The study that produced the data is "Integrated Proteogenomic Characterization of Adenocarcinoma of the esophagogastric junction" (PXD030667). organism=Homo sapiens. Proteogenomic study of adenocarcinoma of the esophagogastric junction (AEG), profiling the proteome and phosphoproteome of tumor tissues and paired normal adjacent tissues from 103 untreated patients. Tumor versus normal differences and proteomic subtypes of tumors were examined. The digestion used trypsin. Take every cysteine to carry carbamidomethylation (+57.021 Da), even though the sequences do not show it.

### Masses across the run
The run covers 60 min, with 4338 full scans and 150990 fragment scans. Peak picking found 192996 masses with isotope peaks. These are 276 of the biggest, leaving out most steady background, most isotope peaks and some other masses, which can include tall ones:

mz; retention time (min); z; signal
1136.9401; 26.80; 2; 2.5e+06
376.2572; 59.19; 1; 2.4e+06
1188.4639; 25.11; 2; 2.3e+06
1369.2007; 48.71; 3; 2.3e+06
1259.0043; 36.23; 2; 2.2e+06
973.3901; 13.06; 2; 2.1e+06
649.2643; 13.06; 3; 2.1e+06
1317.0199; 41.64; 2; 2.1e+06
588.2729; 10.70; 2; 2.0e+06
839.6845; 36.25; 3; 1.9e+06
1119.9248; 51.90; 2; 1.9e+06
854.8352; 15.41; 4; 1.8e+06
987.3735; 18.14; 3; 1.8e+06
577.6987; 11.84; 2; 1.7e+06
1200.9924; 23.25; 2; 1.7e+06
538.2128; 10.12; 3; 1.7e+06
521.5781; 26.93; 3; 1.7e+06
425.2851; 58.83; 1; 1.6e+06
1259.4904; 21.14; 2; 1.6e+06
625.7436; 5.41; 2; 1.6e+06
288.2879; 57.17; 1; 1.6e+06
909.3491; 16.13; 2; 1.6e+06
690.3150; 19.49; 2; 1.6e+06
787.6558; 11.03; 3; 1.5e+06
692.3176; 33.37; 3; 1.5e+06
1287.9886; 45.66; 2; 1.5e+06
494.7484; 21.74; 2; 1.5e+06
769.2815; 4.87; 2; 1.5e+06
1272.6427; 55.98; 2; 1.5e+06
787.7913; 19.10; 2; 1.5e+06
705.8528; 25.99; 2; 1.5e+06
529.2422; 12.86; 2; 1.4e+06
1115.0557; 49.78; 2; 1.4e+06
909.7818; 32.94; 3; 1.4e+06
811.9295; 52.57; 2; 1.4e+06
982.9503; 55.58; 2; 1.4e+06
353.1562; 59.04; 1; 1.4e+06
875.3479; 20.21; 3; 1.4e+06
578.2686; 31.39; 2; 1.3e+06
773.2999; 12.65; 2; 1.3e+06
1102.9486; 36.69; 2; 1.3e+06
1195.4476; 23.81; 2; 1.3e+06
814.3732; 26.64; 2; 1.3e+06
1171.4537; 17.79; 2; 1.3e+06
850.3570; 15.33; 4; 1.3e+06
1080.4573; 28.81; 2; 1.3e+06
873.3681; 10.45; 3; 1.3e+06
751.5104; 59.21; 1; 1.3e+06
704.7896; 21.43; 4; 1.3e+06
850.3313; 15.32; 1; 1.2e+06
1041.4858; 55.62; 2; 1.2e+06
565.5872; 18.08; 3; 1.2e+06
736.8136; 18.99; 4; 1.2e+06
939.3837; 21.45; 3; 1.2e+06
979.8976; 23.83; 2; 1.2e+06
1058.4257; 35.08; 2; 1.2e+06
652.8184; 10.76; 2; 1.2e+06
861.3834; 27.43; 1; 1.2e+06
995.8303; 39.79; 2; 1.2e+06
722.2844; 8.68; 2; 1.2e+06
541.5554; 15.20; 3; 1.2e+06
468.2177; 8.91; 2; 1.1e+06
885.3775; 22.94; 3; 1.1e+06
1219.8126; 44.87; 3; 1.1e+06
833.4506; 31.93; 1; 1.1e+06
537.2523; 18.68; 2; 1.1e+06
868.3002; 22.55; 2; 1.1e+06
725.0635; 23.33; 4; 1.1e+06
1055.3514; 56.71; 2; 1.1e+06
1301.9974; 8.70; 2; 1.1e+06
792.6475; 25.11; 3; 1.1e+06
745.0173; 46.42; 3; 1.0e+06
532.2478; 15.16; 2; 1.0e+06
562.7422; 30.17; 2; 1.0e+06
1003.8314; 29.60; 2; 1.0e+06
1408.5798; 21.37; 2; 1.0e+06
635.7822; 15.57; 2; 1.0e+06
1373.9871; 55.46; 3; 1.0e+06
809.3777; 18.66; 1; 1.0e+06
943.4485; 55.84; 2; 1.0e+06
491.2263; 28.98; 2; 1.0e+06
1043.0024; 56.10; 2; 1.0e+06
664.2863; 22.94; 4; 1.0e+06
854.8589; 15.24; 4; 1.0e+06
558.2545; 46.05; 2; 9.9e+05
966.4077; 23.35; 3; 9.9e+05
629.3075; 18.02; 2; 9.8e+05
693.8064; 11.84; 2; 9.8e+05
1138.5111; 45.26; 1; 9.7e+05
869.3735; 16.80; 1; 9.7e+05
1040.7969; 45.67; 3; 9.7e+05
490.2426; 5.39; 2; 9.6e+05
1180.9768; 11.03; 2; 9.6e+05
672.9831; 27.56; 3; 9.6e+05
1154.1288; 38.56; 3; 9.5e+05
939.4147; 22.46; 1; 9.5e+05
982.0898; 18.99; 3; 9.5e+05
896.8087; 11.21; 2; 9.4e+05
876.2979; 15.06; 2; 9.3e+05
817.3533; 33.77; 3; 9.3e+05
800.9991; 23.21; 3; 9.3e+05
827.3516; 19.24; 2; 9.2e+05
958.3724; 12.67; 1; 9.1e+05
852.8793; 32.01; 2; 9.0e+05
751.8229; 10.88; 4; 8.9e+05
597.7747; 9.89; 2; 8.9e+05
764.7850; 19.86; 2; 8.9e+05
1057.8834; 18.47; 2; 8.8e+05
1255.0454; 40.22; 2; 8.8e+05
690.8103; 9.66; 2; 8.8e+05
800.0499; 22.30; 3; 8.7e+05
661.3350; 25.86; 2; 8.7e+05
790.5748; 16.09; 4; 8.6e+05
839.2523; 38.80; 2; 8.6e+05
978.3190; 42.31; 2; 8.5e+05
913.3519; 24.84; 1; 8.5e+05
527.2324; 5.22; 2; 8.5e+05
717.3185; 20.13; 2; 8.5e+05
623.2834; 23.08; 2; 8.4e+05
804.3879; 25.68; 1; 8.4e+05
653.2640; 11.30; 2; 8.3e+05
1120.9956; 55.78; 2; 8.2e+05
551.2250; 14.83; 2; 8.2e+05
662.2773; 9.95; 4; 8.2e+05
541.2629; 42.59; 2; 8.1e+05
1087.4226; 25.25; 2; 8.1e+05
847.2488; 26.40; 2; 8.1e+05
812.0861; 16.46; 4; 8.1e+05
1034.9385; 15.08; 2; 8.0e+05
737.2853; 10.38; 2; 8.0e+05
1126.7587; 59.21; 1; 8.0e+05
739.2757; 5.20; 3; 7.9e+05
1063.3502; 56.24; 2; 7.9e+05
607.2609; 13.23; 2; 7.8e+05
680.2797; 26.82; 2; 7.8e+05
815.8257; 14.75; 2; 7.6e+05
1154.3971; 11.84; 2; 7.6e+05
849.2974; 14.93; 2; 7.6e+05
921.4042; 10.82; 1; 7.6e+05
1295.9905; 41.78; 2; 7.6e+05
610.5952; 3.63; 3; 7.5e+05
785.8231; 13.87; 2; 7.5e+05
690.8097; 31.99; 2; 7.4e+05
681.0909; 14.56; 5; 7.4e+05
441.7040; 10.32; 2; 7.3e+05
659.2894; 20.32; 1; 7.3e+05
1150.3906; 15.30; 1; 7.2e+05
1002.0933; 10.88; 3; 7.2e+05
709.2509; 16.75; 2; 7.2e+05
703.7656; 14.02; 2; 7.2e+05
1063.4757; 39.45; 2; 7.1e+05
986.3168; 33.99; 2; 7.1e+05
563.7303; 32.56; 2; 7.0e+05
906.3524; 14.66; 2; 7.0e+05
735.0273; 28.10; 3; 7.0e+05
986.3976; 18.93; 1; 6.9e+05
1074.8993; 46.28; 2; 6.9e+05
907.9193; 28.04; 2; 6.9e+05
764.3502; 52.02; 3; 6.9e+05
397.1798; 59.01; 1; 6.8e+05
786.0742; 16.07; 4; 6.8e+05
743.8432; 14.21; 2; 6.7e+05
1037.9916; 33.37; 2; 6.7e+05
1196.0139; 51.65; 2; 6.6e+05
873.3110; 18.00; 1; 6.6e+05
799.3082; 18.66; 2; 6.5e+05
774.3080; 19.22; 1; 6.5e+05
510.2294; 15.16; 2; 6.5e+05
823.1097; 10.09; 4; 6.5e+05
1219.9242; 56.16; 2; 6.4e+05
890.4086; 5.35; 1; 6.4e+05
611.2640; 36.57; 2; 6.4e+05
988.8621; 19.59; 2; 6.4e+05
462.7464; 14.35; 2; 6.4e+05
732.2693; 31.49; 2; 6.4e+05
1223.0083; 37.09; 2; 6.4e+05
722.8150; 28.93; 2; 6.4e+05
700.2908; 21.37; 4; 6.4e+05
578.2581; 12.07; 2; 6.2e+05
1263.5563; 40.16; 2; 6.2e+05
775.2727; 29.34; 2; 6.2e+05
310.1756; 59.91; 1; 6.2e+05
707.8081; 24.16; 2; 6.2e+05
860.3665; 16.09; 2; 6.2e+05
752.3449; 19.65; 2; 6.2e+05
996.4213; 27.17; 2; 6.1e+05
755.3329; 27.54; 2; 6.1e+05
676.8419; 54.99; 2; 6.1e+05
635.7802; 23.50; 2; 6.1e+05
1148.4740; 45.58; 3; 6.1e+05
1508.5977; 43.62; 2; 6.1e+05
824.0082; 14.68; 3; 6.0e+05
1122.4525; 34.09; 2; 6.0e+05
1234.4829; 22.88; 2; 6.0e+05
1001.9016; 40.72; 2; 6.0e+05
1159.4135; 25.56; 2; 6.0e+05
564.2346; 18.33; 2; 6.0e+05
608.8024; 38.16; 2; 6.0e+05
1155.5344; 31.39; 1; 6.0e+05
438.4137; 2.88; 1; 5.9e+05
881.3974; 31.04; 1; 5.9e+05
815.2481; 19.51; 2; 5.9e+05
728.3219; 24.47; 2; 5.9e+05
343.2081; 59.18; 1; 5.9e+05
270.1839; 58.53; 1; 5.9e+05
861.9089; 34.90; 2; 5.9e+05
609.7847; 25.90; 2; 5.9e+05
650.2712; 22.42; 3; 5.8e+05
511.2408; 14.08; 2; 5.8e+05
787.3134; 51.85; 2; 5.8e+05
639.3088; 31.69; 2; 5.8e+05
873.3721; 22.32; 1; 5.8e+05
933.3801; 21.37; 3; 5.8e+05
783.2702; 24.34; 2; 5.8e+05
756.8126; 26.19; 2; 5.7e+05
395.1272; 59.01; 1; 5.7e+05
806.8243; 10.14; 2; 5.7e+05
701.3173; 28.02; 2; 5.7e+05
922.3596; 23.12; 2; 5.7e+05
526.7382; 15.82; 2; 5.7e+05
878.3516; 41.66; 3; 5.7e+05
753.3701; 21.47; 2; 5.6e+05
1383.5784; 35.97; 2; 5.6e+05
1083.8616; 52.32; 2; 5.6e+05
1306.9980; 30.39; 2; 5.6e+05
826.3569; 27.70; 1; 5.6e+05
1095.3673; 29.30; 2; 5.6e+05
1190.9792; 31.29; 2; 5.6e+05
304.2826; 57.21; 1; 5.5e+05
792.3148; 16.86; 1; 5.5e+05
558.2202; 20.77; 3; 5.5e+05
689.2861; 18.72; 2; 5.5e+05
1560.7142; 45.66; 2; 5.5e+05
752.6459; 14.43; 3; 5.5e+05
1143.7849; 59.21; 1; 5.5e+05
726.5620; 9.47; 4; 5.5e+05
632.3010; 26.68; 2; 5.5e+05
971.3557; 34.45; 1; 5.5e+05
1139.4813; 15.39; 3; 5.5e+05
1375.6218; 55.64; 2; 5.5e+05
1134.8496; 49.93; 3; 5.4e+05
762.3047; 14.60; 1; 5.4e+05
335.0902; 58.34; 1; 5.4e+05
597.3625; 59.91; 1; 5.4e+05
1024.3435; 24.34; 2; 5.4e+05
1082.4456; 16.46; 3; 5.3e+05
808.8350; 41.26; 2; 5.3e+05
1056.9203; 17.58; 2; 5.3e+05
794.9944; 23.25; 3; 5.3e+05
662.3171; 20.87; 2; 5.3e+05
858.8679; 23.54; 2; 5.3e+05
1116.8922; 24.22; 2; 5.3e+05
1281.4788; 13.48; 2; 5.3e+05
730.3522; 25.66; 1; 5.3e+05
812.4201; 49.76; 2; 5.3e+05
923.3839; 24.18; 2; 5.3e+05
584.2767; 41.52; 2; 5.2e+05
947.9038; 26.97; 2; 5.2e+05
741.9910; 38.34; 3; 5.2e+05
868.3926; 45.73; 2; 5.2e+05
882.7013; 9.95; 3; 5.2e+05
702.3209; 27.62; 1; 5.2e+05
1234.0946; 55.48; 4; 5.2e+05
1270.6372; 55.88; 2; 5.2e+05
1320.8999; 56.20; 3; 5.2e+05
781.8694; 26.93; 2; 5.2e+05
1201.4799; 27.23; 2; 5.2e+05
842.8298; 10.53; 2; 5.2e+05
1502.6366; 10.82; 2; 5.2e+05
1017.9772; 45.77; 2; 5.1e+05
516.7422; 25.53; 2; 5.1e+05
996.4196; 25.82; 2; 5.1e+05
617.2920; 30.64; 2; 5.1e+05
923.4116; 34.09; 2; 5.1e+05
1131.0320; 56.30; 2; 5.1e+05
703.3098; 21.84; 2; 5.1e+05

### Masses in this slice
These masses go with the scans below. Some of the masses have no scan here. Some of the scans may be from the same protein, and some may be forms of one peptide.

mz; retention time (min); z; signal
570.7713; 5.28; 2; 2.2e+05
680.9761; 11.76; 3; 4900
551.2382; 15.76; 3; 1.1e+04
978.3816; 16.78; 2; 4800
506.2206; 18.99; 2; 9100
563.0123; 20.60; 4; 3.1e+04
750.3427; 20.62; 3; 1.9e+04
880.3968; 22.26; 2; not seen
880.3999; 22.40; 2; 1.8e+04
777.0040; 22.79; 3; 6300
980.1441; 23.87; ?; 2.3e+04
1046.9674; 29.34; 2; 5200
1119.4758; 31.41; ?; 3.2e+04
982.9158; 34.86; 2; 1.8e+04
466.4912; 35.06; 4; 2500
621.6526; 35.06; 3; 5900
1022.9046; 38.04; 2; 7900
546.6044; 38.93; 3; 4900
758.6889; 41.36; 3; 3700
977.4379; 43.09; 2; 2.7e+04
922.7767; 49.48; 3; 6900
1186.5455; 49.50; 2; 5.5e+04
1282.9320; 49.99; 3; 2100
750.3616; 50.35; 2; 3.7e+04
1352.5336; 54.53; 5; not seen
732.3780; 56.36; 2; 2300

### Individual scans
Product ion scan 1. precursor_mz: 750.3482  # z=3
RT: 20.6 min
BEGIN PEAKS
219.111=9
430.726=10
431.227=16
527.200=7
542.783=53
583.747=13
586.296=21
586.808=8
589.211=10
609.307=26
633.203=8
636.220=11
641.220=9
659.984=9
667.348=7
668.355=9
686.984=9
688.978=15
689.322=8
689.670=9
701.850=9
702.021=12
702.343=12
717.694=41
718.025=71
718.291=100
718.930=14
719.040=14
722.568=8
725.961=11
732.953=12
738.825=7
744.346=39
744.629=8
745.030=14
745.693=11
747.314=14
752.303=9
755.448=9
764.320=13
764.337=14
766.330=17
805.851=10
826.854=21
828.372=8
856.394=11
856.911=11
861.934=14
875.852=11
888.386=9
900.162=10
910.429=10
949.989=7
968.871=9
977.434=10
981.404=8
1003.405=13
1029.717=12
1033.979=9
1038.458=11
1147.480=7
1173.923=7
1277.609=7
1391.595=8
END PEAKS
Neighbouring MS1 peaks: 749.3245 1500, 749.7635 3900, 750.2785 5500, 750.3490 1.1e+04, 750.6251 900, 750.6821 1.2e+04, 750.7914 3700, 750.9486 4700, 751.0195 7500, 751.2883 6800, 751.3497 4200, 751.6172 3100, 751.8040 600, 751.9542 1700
Peptide candidates:
1. S[+79.9663]PSGLRSPSESPQHIAHPER 60%
2. SPSGLRS[+79.9663]PSESPQHIAHPER 15%
3. SPS[+79.9663]GLRSPSESPQHIAHPER 10%
Localization is not certain.
Source protein: Zinc finger FYVE domain-containing protein 26 (ZFYVE26, Q68DK2)
Matched peaks (first sequence):
609.307: y5
542.783: y9++
586.296: y10++
764.337: b14++
856.394: b16++
667.348: b7-H3PO4
747.314: b7-H2O
1147.480: b11-H2O
717.694: prec-H3PO4+++
744.346: prec-H2O+++
718.025: prec-H3PO4+++ isotope

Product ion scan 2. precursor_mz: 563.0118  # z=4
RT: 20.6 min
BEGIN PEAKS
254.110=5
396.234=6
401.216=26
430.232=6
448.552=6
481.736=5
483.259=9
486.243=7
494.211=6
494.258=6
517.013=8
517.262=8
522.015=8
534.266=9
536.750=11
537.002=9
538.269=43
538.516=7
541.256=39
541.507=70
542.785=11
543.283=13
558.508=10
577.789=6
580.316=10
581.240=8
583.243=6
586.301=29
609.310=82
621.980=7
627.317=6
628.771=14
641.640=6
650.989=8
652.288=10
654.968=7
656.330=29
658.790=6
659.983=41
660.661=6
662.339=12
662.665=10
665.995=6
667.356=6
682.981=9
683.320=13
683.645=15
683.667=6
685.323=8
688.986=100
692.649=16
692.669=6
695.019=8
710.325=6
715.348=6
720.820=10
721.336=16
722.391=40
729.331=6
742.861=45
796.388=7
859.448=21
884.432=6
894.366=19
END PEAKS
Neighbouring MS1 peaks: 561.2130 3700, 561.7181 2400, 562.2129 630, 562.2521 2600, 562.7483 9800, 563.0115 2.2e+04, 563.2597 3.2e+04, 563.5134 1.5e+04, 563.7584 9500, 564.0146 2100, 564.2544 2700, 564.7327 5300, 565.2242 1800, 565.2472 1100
Peptide candidates:
1. S[+79.9663]PSGLRSPSESPQHIAHPER 75%
2. SPS[+79.9663]GLRSPSESPQHIAHPER 15%
3. SPSGLRS[+79.9663]PSESPQHIAHPER 10%
Localization is not certain.
Source protein: Zinc finger FYVE domain-containing protein 26 (ZFYVE26, Q68DK2)
Matched peaks (first sequence):
401.216: y3
538.269: y4
609.310: y5
722.391: y6
859.448: y7
430.232: y7++
494.258: y8++
542.785: y9++
586.301: y10++
742.861: y13++
662.339: y18+++
583.243: b11++
577.789: y10-NH3++
685.323: y12-H2O++
254.110: b3-H3PO4
580.316: b6-H3PO4
667.356: b7-H3PO4
534.266: b11-H3PO4++
715.348: b14-H3PO4++
538.516: prec-H3PO4++++
558.508: prec-H2O++++
543.283: y9++ isotope

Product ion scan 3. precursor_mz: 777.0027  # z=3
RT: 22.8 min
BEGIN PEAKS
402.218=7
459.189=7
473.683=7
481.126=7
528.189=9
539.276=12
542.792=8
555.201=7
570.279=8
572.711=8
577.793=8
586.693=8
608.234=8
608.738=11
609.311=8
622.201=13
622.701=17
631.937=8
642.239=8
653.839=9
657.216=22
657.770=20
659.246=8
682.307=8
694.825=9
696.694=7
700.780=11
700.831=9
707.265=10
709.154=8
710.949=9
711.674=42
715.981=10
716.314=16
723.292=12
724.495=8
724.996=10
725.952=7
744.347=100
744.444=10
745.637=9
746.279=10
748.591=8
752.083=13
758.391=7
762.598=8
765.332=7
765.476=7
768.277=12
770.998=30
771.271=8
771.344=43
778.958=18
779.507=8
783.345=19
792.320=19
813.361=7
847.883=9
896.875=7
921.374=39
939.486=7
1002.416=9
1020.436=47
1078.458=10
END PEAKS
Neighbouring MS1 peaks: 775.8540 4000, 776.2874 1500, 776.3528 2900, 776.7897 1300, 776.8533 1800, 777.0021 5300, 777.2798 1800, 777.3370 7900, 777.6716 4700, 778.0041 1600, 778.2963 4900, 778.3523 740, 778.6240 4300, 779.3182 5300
Peptide candidates:
1. S[+79.9663]PSGLRSPSES[+79.9663]PQHIAHPER 40%
2. SPSGLRS[+79.9663]PSES[+79.9663]PQHIAHPER 5%
Localization is not certain.
Source protein: Zinc finger FYVE domain-containing protein 26 (ZFYVE26, Q68DK2), if the peptide is right
Matched peaks (first sequence):
609.311: y5
542.792: y9++
765.332: b7
1078.458: b10
682.307: y11-NH3++
744.347: prec-H3PO4+++
770.998: prec-H2O+++
771.344: prec-NH3+++

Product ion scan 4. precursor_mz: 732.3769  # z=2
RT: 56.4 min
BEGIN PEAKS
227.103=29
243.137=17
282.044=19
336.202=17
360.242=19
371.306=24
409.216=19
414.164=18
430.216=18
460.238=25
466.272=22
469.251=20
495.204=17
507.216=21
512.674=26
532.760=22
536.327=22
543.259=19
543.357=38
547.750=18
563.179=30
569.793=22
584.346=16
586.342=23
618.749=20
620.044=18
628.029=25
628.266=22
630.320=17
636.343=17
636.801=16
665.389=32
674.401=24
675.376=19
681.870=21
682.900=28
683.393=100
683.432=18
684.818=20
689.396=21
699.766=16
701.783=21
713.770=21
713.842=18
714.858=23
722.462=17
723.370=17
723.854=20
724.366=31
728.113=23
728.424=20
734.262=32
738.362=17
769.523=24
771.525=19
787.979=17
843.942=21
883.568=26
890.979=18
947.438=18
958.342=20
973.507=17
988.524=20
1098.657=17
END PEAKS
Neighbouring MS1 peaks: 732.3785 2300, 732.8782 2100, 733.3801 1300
Peptide candidates:
1. TPS[+79.9663]SQNLLALLAR 60%
2. T[+79.9663]PSSQNLLALLAR 20%
3. TPSS[+79.9663]QNLLALLAR 20%
Localization is not certain.
Source protein: Serine/threonine-protein kinase ULK1 (ULK1, O75385)
Matched peaks (first sequence):
543.357: y5
769.523: y7
883.568: y8
1098.657: y10
584.346: y11-H3PO4++
563.179: b5-H2O
683.393: prec-H3PO4++
723.370: prec-H2O++

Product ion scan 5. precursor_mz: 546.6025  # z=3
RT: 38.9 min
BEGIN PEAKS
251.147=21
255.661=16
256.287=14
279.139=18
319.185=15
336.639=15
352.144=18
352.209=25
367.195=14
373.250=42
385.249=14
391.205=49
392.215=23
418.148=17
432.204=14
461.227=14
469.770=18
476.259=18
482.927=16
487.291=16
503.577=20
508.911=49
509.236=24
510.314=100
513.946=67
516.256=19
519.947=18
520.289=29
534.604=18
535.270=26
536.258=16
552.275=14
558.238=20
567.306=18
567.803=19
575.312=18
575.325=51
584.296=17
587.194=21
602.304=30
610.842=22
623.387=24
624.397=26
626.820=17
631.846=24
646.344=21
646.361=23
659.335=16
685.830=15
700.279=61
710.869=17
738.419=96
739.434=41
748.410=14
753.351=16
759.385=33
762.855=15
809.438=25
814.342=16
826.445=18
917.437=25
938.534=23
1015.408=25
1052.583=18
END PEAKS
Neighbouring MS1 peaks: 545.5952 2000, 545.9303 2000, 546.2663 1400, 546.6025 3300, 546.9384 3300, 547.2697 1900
Peptide candidates:
1. LHS[+79.9663]APNLSDLHVVR 99%
Source protein: Serine/threonine-protein kinase ULK1 (ULK1, O75385)
Matched peaks:
373.250: y3
510.314: y4
255.661: y4++
623.387: y5
738.419: y6
938.534: y8
469.770: y8++
1052.583: y9
575.325: y10++
610.842: y11++
762.855: y13++
508.911: y13+++
251.147: b2
418.148: b3
700.279: b6
1015.408: b9
685.830: y12-NH3++
391.205: b4-H3PO4
602.304: b6-H3PO4
917.437: b9-H3PO4
584.296: b11-H3PO4++
513.946: prec-H3PO4+++

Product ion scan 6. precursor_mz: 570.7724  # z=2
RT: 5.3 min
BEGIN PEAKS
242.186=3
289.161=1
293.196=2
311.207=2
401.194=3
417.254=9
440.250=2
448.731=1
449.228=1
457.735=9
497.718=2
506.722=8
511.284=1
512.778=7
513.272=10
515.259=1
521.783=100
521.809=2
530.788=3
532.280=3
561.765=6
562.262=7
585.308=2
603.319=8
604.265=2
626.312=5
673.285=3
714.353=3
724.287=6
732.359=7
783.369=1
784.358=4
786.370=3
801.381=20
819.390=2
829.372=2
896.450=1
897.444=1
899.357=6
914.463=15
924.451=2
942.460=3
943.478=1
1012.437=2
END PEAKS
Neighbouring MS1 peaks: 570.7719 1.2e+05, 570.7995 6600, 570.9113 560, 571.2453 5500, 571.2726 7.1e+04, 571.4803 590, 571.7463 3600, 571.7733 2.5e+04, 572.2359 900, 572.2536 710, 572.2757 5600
Peptide candidates:
1. KLS[+79.9663]EADNRK 99%
Source protein: Translocon-associated protein subunit gamma (SSR3, Q9UNL2)
Matched peaks:
417.254: y3
532.280: y4
603.319: y5
732.359: y6
899.357: y7
1012.437: y8
506.722: y8++
242.186: b2
724.287: b6
497.718: b8++
515.259: y4-NH3
585.308: y5-H2O
714.353: y6-H2O
801.381: y7-H3PO4
401.194: y7-H3PO4++
914.463: y8-H3PO4
457.735: y8-H3PO4++
311.207: b3-H3PO4
440.250: b4-H3PO4
511.284: b5-H3PO4
626.312: b6-H3PO4
896.450: b8-H3PO4
448.731: b8-H3PO4++
521.783: prec-H3PO4++
561.765: prec-H2O++
562.262: prec-NH3++

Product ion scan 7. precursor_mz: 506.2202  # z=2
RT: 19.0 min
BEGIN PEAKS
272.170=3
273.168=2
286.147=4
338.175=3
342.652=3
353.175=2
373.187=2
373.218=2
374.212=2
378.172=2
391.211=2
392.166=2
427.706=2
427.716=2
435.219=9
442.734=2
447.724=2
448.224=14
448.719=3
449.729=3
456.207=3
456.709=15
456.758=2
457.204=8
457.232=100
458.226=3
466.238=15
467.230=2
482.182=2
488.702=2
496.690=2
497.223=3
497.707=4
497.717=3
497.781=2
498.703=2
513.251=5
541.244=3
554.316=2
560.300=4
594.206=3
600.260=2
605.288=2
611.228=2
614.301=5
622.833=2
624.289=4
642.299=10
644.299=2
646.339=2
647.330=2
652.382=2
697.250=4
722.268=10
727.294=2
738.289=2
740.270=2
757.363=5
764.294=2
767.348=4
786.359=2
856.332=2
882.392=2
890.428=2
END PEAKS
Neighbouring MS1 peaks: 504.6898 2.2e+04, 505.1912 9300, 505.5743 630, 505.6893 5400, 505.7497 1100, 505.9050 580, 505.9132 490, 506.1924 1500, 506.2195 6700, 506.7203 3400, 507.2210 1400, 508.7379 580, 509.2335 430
Peptide candidates:
1. RES[+79.9663]WTPR 75%
2. RESWT[+79.9663]PR 15%
Localization is not certain.
Source protein: Zinc finger FYVE domain-containing protein 26 (ZFYVE26, Q68DK2)
Matched peaks (first sequence):
272.170: y2
373.218: y3
286.147: b2
740.270: b5
757.363: y6-H3PO4
541.244: b4-H3PO4
642.299: b5-H3PO4
722.268: b5-H2O
457.232: prec-H3PO4++
497.223: prec-H2O++
497.707: prec-NH3++

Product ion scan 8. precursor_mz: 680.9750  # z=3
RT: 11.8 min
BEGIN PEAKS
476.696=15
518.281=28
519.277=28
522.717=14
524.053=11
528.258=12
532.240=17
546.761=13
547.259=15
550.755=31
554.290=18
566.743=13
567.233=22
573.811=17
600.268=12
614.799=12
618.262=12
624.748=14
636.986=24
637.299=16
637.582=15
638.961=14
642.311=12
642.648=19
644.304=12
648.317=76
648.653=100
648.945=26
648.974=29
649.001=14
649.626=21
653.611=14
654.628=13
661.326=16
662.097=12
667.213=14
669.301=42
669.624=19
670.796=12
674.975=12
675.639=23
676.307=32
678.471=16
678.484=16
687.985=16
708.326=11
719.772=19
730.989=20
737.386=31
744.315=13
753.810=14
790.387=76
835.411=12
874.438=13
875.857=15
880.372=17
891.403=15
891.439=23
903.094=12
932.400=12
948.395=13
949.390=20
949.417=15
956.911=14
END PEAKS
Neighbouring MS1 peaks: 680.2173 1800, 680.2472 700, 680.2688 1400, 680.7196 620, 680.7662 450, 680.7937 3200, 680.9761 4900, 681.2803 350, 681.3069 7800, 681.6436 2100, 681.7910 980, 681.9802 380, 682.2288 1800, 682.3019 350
Peptide candidates:
1. VRPSS[+79.9663]DLNNSTGQSPHHK 40%
2. VRPS[+79.9663]SDLNNSTGQSPHHK 35%
3. VRPSSDLNNS[+79.9663]TGQSPHHK 15%
Localization is not certain.
Source protein: MAP/microtubule affinity-regulating kinase 3 (MARK3, P27448)
Matched peaks (first sequence):
518.281: y4
790.387: y7
891.439: y8
546.761: y10++
949.417: b8
532.240: b9++
737.386: b7-H3PO4
932.400: b8-NH3
566.743: b10-H2O++
567.233: b10-NH3++
753.810: b14-NH3++
648.317: prec-H3PO4+++
674.975: prec-H2O+++
547.259: y10++ isotope
648.653: prec-H3PO4+++ isotope

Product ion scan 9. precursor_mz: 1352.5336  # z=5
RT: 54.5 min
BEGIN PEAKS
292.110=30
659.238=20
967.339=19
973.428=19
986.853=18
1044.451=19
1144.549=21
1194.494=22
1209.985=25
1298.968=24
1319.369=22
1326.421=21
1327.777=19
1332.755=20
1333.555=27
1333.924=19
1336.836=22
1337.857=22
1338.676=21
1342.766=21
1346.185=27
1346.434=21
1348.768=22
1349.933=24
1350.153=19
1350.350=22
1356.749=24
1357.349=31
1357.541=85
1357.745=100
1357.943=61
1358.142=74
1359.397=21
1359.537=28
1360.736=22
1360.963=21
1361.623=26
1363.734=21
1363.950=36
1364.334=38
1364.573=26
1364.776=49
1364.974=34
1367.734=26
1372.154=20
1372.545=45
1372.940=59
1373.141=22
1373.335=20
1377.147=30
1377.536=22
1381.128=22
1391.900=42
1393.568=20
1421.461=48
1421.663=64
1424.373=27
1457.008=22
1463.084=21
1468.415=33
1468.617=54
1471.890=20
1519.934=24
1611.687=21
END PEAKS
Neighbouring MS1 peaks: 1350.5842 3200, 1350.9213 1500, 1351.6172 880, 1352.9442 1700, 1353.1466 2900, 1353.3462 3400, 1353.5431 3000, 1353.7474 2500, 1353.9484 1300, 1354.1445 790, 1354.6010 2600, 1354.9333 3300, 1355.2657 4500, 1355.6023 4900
Peptide candidates: unidentified

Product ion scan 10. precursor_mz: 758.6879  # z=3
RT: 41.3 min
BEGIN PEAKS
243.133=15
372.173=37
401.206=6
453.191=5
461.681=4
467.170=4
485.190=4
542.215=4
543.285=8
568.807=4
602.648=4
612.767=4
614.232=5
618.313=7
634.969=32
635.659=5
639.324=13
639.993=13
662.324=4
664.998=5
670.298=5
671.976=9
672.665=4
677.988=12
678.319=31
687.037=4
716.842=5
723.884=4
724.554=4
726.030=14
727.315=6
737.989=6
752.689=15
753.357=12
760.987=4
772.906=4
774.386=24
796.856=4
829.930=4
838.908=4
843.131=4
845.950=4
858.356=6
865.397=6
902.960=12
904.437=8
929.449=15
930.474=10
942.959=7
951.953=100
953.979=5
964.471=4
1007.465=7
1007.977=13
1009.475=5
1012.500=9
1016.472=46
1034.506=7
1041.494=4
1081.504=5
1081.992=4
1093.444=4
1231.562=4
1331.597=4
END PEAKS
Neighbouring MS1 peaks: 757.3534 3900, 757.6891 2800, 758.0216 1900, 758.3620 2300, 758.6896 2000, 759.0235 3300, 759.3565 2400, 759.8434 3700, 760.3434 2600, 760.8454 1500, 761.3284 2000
Peptide candidates:
1. LEEPEEPKVLT[+79.9663]PEEQLADK 90%
Source protein: Eukaryotic translation initiation factor 3 subunit J (EIF3J, O75822)
Matched peaks:
929.449: y8
774.386: y13++
838.908: y14++
951.953: y16++
634.969: y16+++
1016.472: y17++
677.988: y17+++
243.133: b2
372.173: b3
727.315: b6
1012.500: y9-H3PO4
1093.444: y9-NH3
902.960: y16-H3PO4++
942.959: y16-H2O++
1007.465: y17-H2O++
1034.506: b9-NH3
726.030: prec-H3PO4+++
752.689: prec-H2O+++

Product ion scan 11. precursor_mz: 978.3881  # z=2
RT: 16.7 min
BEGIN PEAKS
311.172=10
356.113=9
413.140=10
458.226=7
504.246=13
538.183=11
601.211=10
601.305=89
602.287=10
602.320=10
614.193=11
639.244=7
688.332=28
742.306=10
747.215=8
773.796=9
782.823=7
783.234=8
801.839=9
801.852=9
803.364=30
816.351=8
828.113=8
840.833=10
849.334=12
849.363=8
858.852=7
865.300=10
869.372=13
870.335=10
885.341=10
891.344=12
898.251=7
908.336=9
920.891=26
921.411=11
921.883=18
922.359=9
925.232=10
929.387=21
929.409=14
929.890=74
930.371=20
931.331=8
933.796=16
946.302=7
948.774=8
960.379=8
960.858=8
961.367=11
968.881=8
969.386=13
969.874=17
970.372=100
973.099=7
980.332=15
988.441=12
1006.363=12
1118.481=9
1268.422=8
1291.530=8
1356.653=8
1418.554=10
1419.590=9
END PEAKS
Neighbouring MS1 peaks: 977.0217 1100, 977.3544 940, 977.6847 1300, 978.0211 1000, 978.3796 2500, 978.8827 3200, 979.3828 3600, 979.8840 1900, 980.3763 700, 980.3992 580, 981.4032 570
Peptide candidates:
1. AAS[+79.9663]VEEGDEGQDSPGGQSR 90%
Source protein: 1-phosphatidylinositol 4,5-bisphosphate phosphodiesterase eta-2 (PLCH2, O75038)
Matched peaks:
504.246: y5
601.305: y6
688.332: y7
803.364: y8
988.441: y10
1418.554: y14
538.183: b5
1268.422: b12
311.172: b4-H3PO4
870.335: b9-H3PO4
929.387: prec-H3PO4++
969.386: prec-H2O++
969.874: prec-NH3++

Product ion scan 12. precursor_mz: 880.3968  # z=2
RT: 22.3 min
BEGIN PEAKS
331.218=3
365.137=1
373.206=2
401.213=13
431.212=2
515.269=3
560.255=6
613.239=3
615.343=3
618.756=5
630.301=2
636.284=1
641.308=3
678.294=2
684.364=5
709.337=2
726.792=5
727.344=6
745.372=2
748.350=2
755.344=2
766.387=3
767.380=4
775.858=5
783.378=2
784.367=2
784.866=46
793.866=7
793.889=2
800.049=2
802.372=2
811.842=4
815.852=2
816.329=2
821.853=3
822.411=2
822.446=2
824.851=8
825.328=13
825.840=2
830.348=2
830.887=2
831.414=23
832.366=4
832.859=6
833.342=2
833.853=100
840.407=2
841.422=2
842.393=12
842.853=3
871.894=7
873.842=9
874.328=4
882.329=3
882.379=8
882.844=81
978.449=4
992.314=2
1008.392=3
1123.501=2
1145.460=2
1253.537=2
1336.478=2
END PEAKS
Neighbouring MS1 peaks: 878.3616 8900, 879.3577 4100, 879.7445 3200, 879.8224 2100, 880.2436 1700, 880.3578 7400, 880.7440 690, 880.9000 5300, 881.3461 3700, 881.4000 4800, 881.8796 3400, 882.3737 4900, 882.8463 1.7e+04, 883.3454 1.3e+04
Peptide candidates:
1. ATASGKVS[+79.9663]PDHLDPER 90%
Source protein: Zinc finger FYVE domain-containing protein 26 (ZFYVE26, Q68DK2)
Matched peaks:
401.213: y3
766.387: y6
1145.460: y9
615.343: b7
678.294: y11-NH3++
745.372: y14-H3PO4++
684.364: b8-H3PO4
831.414: prec-H3PO4++
871.894: prec-NH3++

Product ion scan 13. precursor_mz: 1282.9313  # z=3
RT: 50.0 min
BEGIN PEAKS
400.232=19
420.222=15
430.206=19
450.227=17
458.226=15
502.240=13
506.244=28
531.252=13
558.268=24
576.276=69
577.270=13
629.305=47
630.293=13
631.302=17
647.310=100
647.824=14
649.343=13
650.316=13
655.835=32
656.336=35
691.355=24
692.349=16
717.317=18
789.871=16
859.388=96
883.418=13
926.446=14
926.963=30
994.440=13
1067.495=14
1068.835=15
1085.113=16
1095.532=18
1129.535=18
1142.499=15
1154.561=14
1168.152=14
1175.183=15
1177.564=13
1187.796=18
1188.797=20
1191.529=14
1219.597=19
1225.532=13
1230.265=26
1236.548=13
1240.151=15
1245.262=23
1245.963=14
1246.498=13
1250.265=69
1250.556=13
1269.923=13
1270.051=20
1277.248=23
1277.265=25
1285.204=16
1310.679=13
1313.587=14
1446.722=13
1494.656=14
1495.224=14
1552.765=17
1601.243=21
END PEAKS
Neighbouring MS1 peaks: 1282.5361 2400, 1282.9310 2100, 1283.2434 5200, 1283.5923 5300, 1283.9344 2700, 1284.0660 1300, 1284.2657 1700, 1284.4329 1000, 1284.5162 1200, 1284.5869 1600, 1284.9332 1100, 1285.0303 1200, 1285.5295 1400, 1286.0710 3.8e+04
Peptide candidates:
1. AAFGTQAPDPGSTES[+79.9663]LQEKPMEIAPSAGFGGSLHPGAR 25%
2. AAFGTQAPDPGS[+79.9663]TESLQEKPMEIAPSAGFGGSLHPGAR 20%
3. AAFGTQAPDPGST[+79.9663]ESLQEKPMEIAPSAGFGGSLHPGAR 10%
Localization is not certain.
Source protein: Serine/threonine-protein kinase ULK1 (ULK1, O75385), if the peptide is right
Matched peaks (first sequence):
400.232: y4
1310.679: y14
655.835: y14++
691.355: y15++
926.446: y19++
576.276: b6
647.310: b7
859.388: b9
430.206: b5-H2O
558.268: b6-H2O
629.305: b7-H2O
630.293: b7-NH3
1313.587: b14-NH3
1250.265: prec-H3PO4+++
1277.248: prec-NH3+++
656.336: y14++ isotope

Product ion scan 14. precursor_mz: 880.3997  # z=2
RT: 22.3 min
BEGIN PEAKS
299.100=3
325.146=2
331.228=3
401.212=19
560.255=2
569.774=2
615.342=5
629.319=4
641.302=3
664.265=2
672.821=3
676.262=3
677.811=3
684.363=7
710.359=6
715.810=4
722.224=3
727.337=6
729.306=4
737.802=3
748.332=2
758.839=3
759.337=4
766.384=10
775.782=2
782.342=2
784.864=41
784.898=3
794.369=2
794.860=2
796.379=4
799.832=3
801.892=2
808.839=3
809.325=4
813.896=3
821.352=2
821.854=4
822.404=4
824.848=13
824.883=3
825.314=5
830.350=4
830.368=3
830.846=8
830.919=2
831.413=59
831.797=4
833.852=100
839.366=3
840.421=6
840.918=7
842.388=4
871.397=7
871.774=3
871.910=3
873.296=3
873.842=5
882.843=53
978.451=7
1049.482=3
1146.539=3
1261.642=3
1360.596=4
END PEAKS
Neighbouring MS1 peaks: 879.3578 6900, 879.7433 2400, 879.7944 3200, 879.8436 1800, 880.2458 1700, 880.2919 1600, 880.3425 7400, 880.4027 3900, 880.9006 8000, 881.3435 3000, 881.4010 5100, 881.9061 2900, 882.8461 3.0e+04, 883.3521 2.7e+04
The same precursor as scan 12 and at about the same time. Shared peaks include scan 12's b7, y3 and y6.
Peptide candidates:
1. ATASGKVS[+79.9663]PDHLDPER 99%
Source protein: Zinc finger FYVE domain-containing protein 26 (ZFYVE26, Q68DK2)
Matched peaks:
401.212: y3
629.319: y5
766.384: y6
978.451: y8
758.839: y13++
794.369: y14++
615.342: b7
782.342: b8
1146.539: y10-H3PO4
677.811: y11-H2O++
684.363: b8-H3PO4
831.413: prec-H3PO4++
871.397: prec-H2O++
759.337: y13++ isotope

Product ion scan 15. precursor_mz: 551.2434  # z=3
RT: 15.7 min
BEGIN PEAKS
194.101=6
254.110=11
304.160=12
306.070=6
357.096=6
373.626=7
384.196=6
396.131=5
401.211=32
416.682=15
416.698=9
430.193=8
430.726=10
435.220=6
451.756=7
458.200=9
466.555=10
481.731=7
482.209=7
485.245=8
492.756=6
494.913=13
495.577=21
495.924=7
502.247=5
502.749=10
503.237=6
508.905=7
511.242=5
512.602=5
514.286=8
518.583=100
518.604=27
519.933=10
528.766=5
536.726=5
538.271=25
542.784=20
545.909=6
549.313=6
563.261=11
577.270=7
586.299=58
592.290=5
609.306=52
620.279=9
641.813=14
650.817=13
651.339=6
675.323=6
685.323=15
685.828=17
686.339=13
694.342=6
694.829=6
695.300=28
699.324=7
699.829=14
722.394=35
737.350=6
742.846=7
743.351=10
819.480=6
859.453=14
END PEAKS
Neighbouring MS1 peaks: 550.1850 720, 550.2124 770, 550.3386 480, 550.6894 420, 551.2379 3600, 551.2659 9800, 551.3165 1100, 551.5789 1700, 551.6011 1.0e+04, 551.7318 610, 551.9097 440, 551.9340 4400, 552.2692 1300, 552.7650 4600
Peptide candidates:
1. S[+79.9663]PSESPQHIAHPER 85%
2. SPS[+79.9663]ESPQHIAHPER 10%
Localization is not certain.
Source protein: Zinc finger FYVE domain-containing protein 26 (ZFYVE26, Q68DK2)
Matched peaks (first sequence):
304.160: y2
401.211: y3
538.271: y4
609.306: y5
722.394: y6
859.453: y7
542.784: y9++
586.299: y10++
650.817: y11++
694.342: y12++
495.577: y13+++
592.290: y5-NH3
485.245: y8-H2O++
641.813: y11-H2O++
685.323: y12-H2O++
685.828: y12-NH3++
254.110: b3-H3PO4
695.300: b7-H3PO4
416.682: b8-H3PO4++
577.270: b11-H3PO4++
518.583: prec-H3PO4+++

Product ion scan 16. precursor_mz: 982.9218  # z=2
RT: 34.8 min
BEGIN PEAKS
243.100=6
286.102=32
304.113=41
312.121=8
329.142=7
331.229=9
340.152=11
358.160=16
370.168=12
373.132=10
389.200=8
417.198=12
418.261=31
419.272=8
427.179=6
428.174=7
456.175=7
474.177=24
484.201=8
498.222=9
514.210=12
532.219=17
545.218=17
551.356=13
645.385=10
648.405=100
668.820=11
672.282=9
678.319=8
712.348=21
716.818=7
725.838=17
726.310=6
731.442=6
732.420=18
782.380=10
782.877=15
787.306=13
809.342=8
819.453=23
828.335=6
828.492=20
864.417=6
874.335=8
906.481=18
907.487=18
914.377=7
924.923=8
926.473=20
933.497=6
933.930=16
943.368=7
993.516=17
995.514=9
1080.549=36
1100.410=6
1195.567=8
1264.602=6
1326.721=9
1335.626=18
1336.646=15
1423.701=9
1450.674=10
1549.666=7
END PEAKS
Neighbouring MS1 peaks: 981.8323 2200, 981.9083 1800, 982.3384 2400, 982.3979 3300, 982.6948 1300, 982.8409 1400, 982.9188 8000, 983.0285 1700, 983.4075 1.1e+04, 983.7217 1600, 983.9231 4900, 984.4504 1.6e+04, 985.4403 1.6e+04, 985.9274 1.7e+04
Peptide candidates:
1. SSELDAS[+79.9663]DSSSSSNLSLAK 99%
Source protein: MAP/microtubule affinity-regulating kinase 3 (MARK3, P27448)
Matched peaks:
331.229: y3
418.261: y4
645.385: y6
732.420: y7
819.453: y8
906.481: y9
993.516: y10
1080.549: y11
1195.567: y12
304.113: b3
417.198: b4
532.219: b5
1264.602: y13-H3PO4
1335.626: y14-H3PO4
1450.674: y15-H3PO4
725.838: y15-H3PO4++
782.380: y16-H3PO4++
286.102: b3-H2O
514.210: b5-H2O
672.282: b7-H3PO4
787.306: b8-H3PO4
874.335: b9-H3PO4
389.200: a4
933.930: prec-H3PO4++
358.160: int. ELD
782.877: y16-H3PO4++ isotope
907.487: y9 isotope

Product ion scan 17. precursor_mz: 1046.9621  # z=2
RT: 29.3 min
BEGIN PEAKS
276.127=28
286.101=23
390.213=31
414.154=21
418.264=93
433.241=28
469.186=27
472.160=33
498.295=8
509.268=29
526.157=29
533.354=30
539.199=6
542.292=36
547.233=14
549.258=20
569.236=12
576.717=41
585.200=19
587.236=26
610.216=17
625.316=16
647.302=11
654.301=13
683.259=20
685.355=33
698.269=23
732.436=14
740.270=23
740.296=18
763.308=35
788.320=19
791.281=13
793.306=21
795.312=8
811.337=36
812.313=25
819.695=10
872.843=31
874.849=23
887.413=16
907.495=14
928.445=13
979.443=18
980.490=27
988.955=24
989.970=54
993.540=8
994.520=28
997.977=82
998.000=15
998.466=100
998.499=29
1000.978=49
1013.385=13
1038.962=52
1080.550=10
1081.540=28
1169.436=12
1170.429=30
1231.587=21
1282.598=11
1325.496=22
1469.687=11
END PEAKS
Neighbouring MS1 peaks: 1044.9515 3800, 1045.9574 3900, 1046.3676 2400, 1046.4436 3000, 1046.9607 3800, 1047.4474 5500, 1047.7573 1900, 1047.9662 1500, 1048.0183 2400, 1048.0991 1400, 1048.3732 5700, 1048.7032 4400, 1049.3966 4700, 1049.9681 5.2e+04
Peptide candidates:
1. KS[+79.9663]SELDASDSSSSSNLSLAK 45%
2. KSS[+79.9663]ELDASDSSSSSNLSLAK 40%
Localization is not certain.
Source protein: MAP/microtubule affinity-regulating kinase 3 (MARK3, P27448)
Matched peaks (first sequence):
418.264: y4
732.436: y7
993.540: y10
1080.550: y11
1282.598: y13
740.296: b6
811.337: b7
1013.385: b9
793.306: b7-H2O
1169.436: b11-H2O
1170.429: b11-NH3
872.843: b17-H2O++
997.977: prec-H3PO4++

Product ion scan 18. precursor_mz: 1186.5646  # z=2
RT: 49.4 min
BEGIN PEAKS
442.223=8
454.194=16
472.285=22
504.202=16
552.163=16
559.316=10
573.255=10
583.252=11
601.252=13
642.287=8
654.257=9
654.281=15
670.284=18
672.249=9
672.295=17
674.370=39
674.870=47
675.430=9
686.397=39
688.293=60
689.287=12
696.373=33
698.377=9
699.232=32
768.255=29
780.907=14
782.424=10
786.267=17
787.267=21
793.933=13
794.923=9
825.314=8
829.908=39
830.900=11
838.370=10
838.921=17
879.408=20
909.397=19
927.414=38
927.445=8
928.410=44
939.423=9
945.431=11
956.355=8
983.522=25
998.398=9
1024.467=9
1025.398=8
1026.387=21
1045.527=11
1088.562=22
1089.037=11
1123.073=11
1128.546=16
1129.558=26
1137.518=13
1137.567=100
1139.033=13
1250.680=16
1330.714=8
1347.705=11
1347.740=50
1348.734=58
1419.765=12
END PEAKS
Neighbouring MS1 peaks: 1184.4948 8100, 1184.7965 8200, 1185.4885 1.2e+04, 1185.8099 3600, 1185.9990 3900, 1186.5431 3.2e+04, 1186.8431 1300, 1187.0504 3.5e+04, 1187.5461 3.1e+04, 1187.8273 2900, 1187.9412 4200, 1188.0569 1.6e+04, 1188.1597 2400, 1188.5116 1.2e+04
Peptide candidates:
1. S[+79.9663]PSAEFSPAAPPGISSIHSPSLR 45%
2. SPS[+79.9663]AEFSPAAPPGISSIHSPSLR 35%
3. SPSAEFS[+79.9663]PAAPPGISSIHSPSLR 5%
Localization is not certain.
Source protein: Zinc finger FYVE domain-containing protein 26 (ZFYVE26, Q68DK2)
Matched peaks (first sequence):
472.285: y4
559.316: y5
696.373: y6
983.522: y9
1250.680: y12
1347.740: y13
674.370: y13++
793.933: y16++
552.163: b5
699.232: b6
786.267: b7
1025.398: b10
1330.714: y13-NH3
1045.527: y21-H2O++
454.194: b5-H3PO4
601.252: b6-H3PO4
688.293: b7-H3PO4
768.255: b7-H2O
927.414: b10-H3PO4
1024.467: b11-H3PO4
1137.567: prec-H3PO4++
674.870: y13++ isotope
928.410: b10-H3PO4 isotope
1348.734: y13 isotope

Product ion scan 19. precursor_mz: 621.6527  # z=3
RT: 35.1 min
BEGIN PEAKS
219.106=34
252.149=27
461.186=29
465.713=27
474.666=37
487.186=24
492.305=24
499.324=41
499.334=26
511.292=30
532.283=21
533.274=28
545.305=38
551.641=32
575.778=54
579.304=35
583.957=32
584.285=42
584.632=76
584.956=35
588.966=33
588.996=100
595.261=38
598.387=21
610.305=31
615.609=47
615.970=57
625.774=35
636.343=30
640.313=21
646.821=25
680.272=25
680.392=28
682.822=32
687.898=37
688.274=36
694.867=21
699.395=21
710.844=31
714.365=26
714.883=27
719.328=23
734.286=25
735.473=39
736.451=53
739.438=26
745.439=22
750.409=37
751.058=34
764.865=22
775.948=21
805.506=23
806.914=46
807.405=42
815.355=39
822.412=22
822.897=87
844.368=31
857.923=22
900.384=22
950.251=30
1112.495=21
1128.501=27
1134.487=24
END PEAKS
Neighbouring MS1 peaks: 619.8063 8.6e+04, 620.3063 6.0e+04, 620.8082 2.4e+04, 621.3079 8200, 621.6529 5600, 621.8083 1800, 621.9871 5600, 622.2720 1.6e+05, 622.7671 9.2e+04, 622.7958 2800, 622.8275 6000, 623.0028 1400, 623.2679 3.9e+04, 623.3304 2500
Peptide candidates:
1. LHS[+79.9663]APNLSDLHVVRPK 85%
Source protein: Serine/threonine-protein kinase ULK1 (ULK1, O75385)
Matched peaks:
499.334: y4
735.473: y6
687.898: y12++
806.914: y14++
900.384: b8
1128.501: b10
682.822: b12++
588.996: prec-H3PO4+++

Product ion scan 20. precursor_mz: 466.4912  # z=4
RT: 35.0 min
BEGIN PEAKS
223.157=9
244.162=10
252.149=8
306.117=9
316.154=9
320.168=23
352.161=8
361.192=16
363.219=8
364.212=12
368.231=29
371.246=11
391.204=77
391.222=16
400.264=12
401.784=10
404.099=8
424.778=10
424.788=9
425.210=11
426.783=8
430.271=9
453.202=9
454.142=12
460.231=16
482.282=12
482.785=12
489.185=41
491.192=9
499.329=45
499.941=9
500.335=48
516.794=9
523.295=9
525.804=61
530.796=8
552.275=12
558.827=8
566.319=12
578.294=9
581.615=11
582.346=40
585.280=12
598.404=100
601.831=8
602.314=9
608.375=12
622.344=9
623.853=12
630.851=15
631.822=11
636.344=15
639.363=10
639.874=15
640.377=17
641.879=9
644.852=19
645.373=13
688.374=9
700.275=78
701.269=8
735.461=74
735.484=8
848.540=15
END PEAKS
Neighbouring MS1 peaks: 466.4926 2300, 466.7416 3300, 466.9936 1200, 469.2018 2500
Against scan 5, this peptide measures about 225.15 Da heavier. Shared peaks include scan 5's b6. Shifted by that mass, divided by the ion's charge: that scan's y3 to 598.404 (y5 here), y4 to 735.461 (y6 here), y4++ to 368.231 (y6++ here), y5 to 848.540 (y7 here), y8++ to 582.346 (y10++ here).
Peptide candidates:
1. LHS[+79.9663]APNLSDLHVVRPK 99%
Source protein: Serine/threonine-protein kinase ULK1 (ULK1, O75385)
Matched peaks:
244.162: y2
400.264: y3
499.329: y4
598.404: y5
735.461: y6
368.231: y6++
848.540: y7
424.778: y7++
482.282: y8++
525.804: y9++
582.346: y10++
639.363: y11++
489.185: b4
700.275: b6
516.794: y9-H2O++
630.851: y11-NH3++
320.168: b3-H3PO4
391.204: b4-H3PO4
602.314: b6-H3PO4
223.157: a2
482.785: y8++ isotope

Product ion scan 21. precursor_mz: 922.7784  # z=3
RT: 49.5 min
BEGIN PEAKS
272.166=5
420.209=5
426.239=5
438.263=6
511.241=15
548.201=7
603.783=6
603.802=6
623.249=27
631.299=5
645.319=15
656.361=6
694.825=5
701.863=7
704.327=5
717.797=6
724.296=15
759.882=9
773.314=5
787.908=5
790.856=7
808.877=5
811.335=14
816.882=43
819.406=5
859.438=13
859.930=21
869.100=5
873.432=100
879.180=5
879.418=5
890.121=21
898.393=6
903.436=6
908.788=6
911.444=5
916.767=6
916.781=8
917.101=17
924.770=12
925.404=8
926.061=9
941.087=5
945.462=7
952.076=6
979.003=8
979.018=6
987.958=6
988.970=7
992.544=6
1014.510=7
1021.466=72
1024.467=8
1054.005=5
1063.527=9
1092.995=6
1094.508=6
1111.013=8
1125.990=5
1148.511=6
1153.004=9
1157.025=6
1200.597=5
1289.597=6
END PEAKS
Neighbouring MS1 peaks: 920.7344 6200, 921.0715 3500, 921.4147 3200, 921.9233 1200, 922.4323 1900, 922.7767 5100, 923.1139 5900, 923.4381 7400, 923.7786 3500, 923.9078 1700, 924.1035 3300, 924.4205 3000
Peptide candidates:
1. LGTLAQLHASHCLDDLPLSTPSS[+79.9663]PR 75%
2. LGTLAQLHASHCLDDLPLSTPS[+79.9663]SPR 10%
Localization is not certain.
Source protein: Zinc finger FYVE domain-containing protein 26 (ZFYVE26, Q68DK2)
Matched peaks (first sequence):
272.166: y2
623.249: y5
724.296: y6
811.335: y7
1021.466: y9
511.241: y9++
992.544: b10
645.319: b12++
701.863: b13++
816.882: b15++
873.432: b16++
1289.597: y23-H2O++
438.263: b5-H2O
1063.527: b20-H2O++
890.121: prec-H3PO4+++
916.781: prec-H2O+++
917.101: prec-NH3+++

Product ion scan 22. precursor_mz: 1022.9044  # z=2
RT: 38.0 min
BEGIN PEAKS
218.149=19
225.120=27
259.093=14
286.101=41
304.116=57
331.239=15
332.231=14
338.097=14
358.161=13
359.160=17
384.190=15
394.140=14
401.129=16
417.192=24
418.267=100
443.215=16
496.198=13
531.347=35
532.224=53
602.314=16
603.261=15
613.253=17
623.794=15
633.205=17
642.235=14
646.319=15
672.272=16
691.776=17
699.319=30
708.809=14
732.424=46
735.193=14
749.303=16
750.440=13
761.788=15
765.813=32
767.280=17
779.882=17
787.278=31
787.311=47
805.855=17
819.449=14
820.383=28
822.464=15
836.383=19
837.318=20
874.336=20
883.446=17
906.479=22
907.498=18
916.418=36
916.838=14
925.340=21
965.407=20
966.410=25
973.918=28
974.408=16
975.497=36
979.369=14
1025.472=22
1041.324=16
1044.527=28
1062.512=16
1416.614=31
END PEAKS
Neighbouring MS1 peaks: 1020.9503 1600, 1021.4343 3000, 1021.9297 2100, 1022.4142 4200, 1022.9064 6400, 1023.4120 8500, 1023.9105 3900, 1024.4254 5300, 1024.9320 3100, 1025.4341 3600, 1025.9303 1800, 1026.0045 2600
Against scan 16, the neutral mass is about 79.97 Da heavier. Shared peaks include that scan's b3, b4, b5, y4, y7, y8 and y9.
Peptide candidates:
1. SSELDAS[+79.9663]DSS[+79.9663]SSSNLSLAK 70%
2. SSELDAS[+79.9663]DS[+79.9663]SSSSNLSLAK 10%
3. SSELDAS[+79.9663]DSSS[+79.9663]SSNLSLAK 10%
4. SSELDASDS[+79.9663]S[+79.9663]SSSNLSLAK 5%
Localization is not certain.
Source protein: MAP/microtubule affinity-regulating kinase 3 (MARK3, P27448)
Matched peaks (first sequence):
218.149: y2
331.239: y3
418.267: y4
531.347: y5
732.424: y7
819.449: y8
906.479: y9
979.369: y18++
304.116: b3
417.192: b4
532.224: b5
603.261: b6
975.497: y10-H3PO4
765.813: y15-H3PO4++
286.101: b3-H2O
672.272: b7-H3PO4
787.311: b8-H3PO4
874.336: b9-H3PO4
1041.324: b10-H3PO4
973.918: prec-H3PO4++
358.161: int. ELD

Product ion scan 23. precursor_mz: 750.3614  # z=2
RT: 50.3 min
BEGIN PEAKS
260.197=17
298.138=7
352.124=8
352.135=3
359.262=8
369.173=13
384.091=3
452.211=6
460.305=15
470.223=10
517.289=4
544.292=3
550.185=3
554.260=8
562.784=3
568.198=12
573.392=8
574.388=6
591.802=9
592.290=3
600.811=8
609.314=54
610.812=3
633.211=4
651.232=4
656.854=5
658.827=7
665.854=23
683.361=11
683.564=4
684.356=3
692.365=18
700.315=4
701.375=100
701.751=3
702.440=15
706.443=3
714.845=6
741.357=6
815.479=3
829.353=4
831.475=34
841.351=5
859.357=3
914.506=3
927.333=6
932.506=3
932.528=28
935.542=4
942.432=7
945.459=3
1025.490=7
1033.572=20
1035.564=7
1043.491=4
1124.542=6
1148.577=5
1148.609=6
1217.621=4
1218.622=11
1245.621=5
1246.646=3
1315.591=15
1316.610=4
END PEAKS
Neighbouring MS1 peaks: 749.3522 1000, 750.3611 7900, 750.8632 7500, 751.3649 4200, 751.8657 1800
Peptide candidates:
1. ALS[+79.9663]DTTEELTVIK 99%
Source protein: Solute carrier family 2, facilitated glucose transporter member 12 (SLC2A12, Q8TD20)
Matched peaks:
260.197: y2
359.262: y3
460.305: y4
573.392: y5
702.440: y6
831.475: y7
932.528: y8
1033.572: y9
517.289: y9++
1148.609: y10
1315.591: y11
714.845: y12++
352.124: b3
568.198: b5
927.333: b8
914.506: y8-H2O
1217.621: y11-H3PO4
609.314: y11-H3PO4++
665.854: y12-H3PO4++
369.173: b4-H3PO4
470.223: b5-H3PO4
550.185: b5-H2O
651.232: b6-H2O
700.315: b7-H3PO4
829.353: b8-H3PO4
942.432: b9-H3PO4
1043.491: b10-H3PO4
701.375: prec-H3PO4++
741.357: prec-H2O++

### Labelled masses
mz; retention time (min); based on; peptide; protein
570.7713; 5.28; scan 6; KLS[+79.9663]EADNRK; SSR3
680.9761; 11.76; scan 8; VRPSS[+79.9663]DLNNSTGQSPHHK (site uncertain); MARK3
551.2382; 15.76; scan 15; S[+79.9663]PSESPQHIAHPER (site uncertain); ZFYVE26
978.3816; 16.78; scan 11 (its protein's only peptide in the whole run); AAS[+79.9663]VEEGDEGQDSPGGQSR; PLCH2 (rests on one peptide)
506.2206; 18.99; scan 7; RES[+79.9663]WTPR (site uncertain); ZFYVE26
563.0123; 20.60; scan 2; S[+79.9663]PSGLRSPSESPQHIAHPER (site uncertain); ZFYVE26
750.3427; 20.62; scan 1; S[+79.9663]PSGLRSPSESPQHIAHPER (site uncertain); ZFYVE26
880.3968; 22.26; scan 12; ATASGKVS[+79.9663]PDHLDPER; ZFYVE26
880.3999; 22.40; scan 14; ATASGKVS[+79.9663]PDHLDPER; ZFYVE26
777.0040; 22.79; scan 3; S[+79.9663]PSGLRSPSES[+79.9663]PQHIAHPER (only a guess); ZFYVE26, if the peptide is right
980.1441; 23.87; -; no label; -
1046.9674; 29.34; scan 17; KS[+79.9663]SELDASDSSSSSNLSLAK (site uncertain); MARK3
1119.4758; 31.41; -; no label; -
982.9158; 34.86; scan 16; SSELDAS[+79.9663]DSSSSSNLSLAK; MARK3
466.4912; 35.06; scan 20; LHS[+79.9663]APNLSDLHVVRPK; ULK1
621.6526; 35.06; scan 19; LHS[+79.9663]APNLSDLHVVRPK; ULK1
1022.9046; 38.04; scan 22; SSELDAS[+79.9663]DSS[+79.9663]SSSNLSLAK (site uncertain); MARK3
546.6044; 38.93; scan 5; LHS[+79.9663]APNLSDLHVVR; ULK1
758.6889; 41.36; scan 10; LEEPEEPKVLT[+79.9663]PEEQLADK; EIF3J
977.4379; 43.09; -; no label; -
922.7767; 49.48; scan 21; LGTLAQLHASHCLDDLPLSTPSS[+79.9663]PR (site uncertain); ZFYVE26
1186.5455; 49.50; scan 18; S[+79.9663]PSAEFSPAAPPGISSIHSPSLR (site uncertain); ZFYVE26
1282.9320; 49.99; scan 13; AAFGTQAPDPGSTES[+79.9663]LQEKPMEIAPSAGFGGSLHPGAR (only a guess); ULK1, if the peptide is right
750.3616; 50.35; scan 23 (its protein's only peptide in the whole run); ALS[+79.9663]DTTEELTVIK; SLC2A12 (rests on one peptide)
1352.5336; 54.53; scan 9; no label; -
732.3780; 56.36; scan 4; TPS[+79.9663]SQNLLALLAR (site uncertain); ULK1

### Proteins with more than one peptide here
- Scans 1, 2, 7, 12, 14, 15, 18 and 21: 6 peptides of Zinc finger FYVE domain-containing protein 26 (ZFYVE26, Q68DK2). These scans cover residues 142-148, 290-305, 609-628, 1253-1277 and 1762-1784 of its 2539 residues. Scan 3 may belong here too.
- Scans 4, 5, 19 and 20: 3 peptides of Serine/threonine-protein kinase ULK1 (ULK1, O75385). These scans cover residues 554-569 and 636-648 of its 1050 residues. Scan 13 may belong here too.
- Scans 8, 16, 17 and 22: 3 peptides of MAP/microtubule affinity-regulating kinase 3 (MARK3, P27448). These scans cover residues 367-404 of its 753 residues.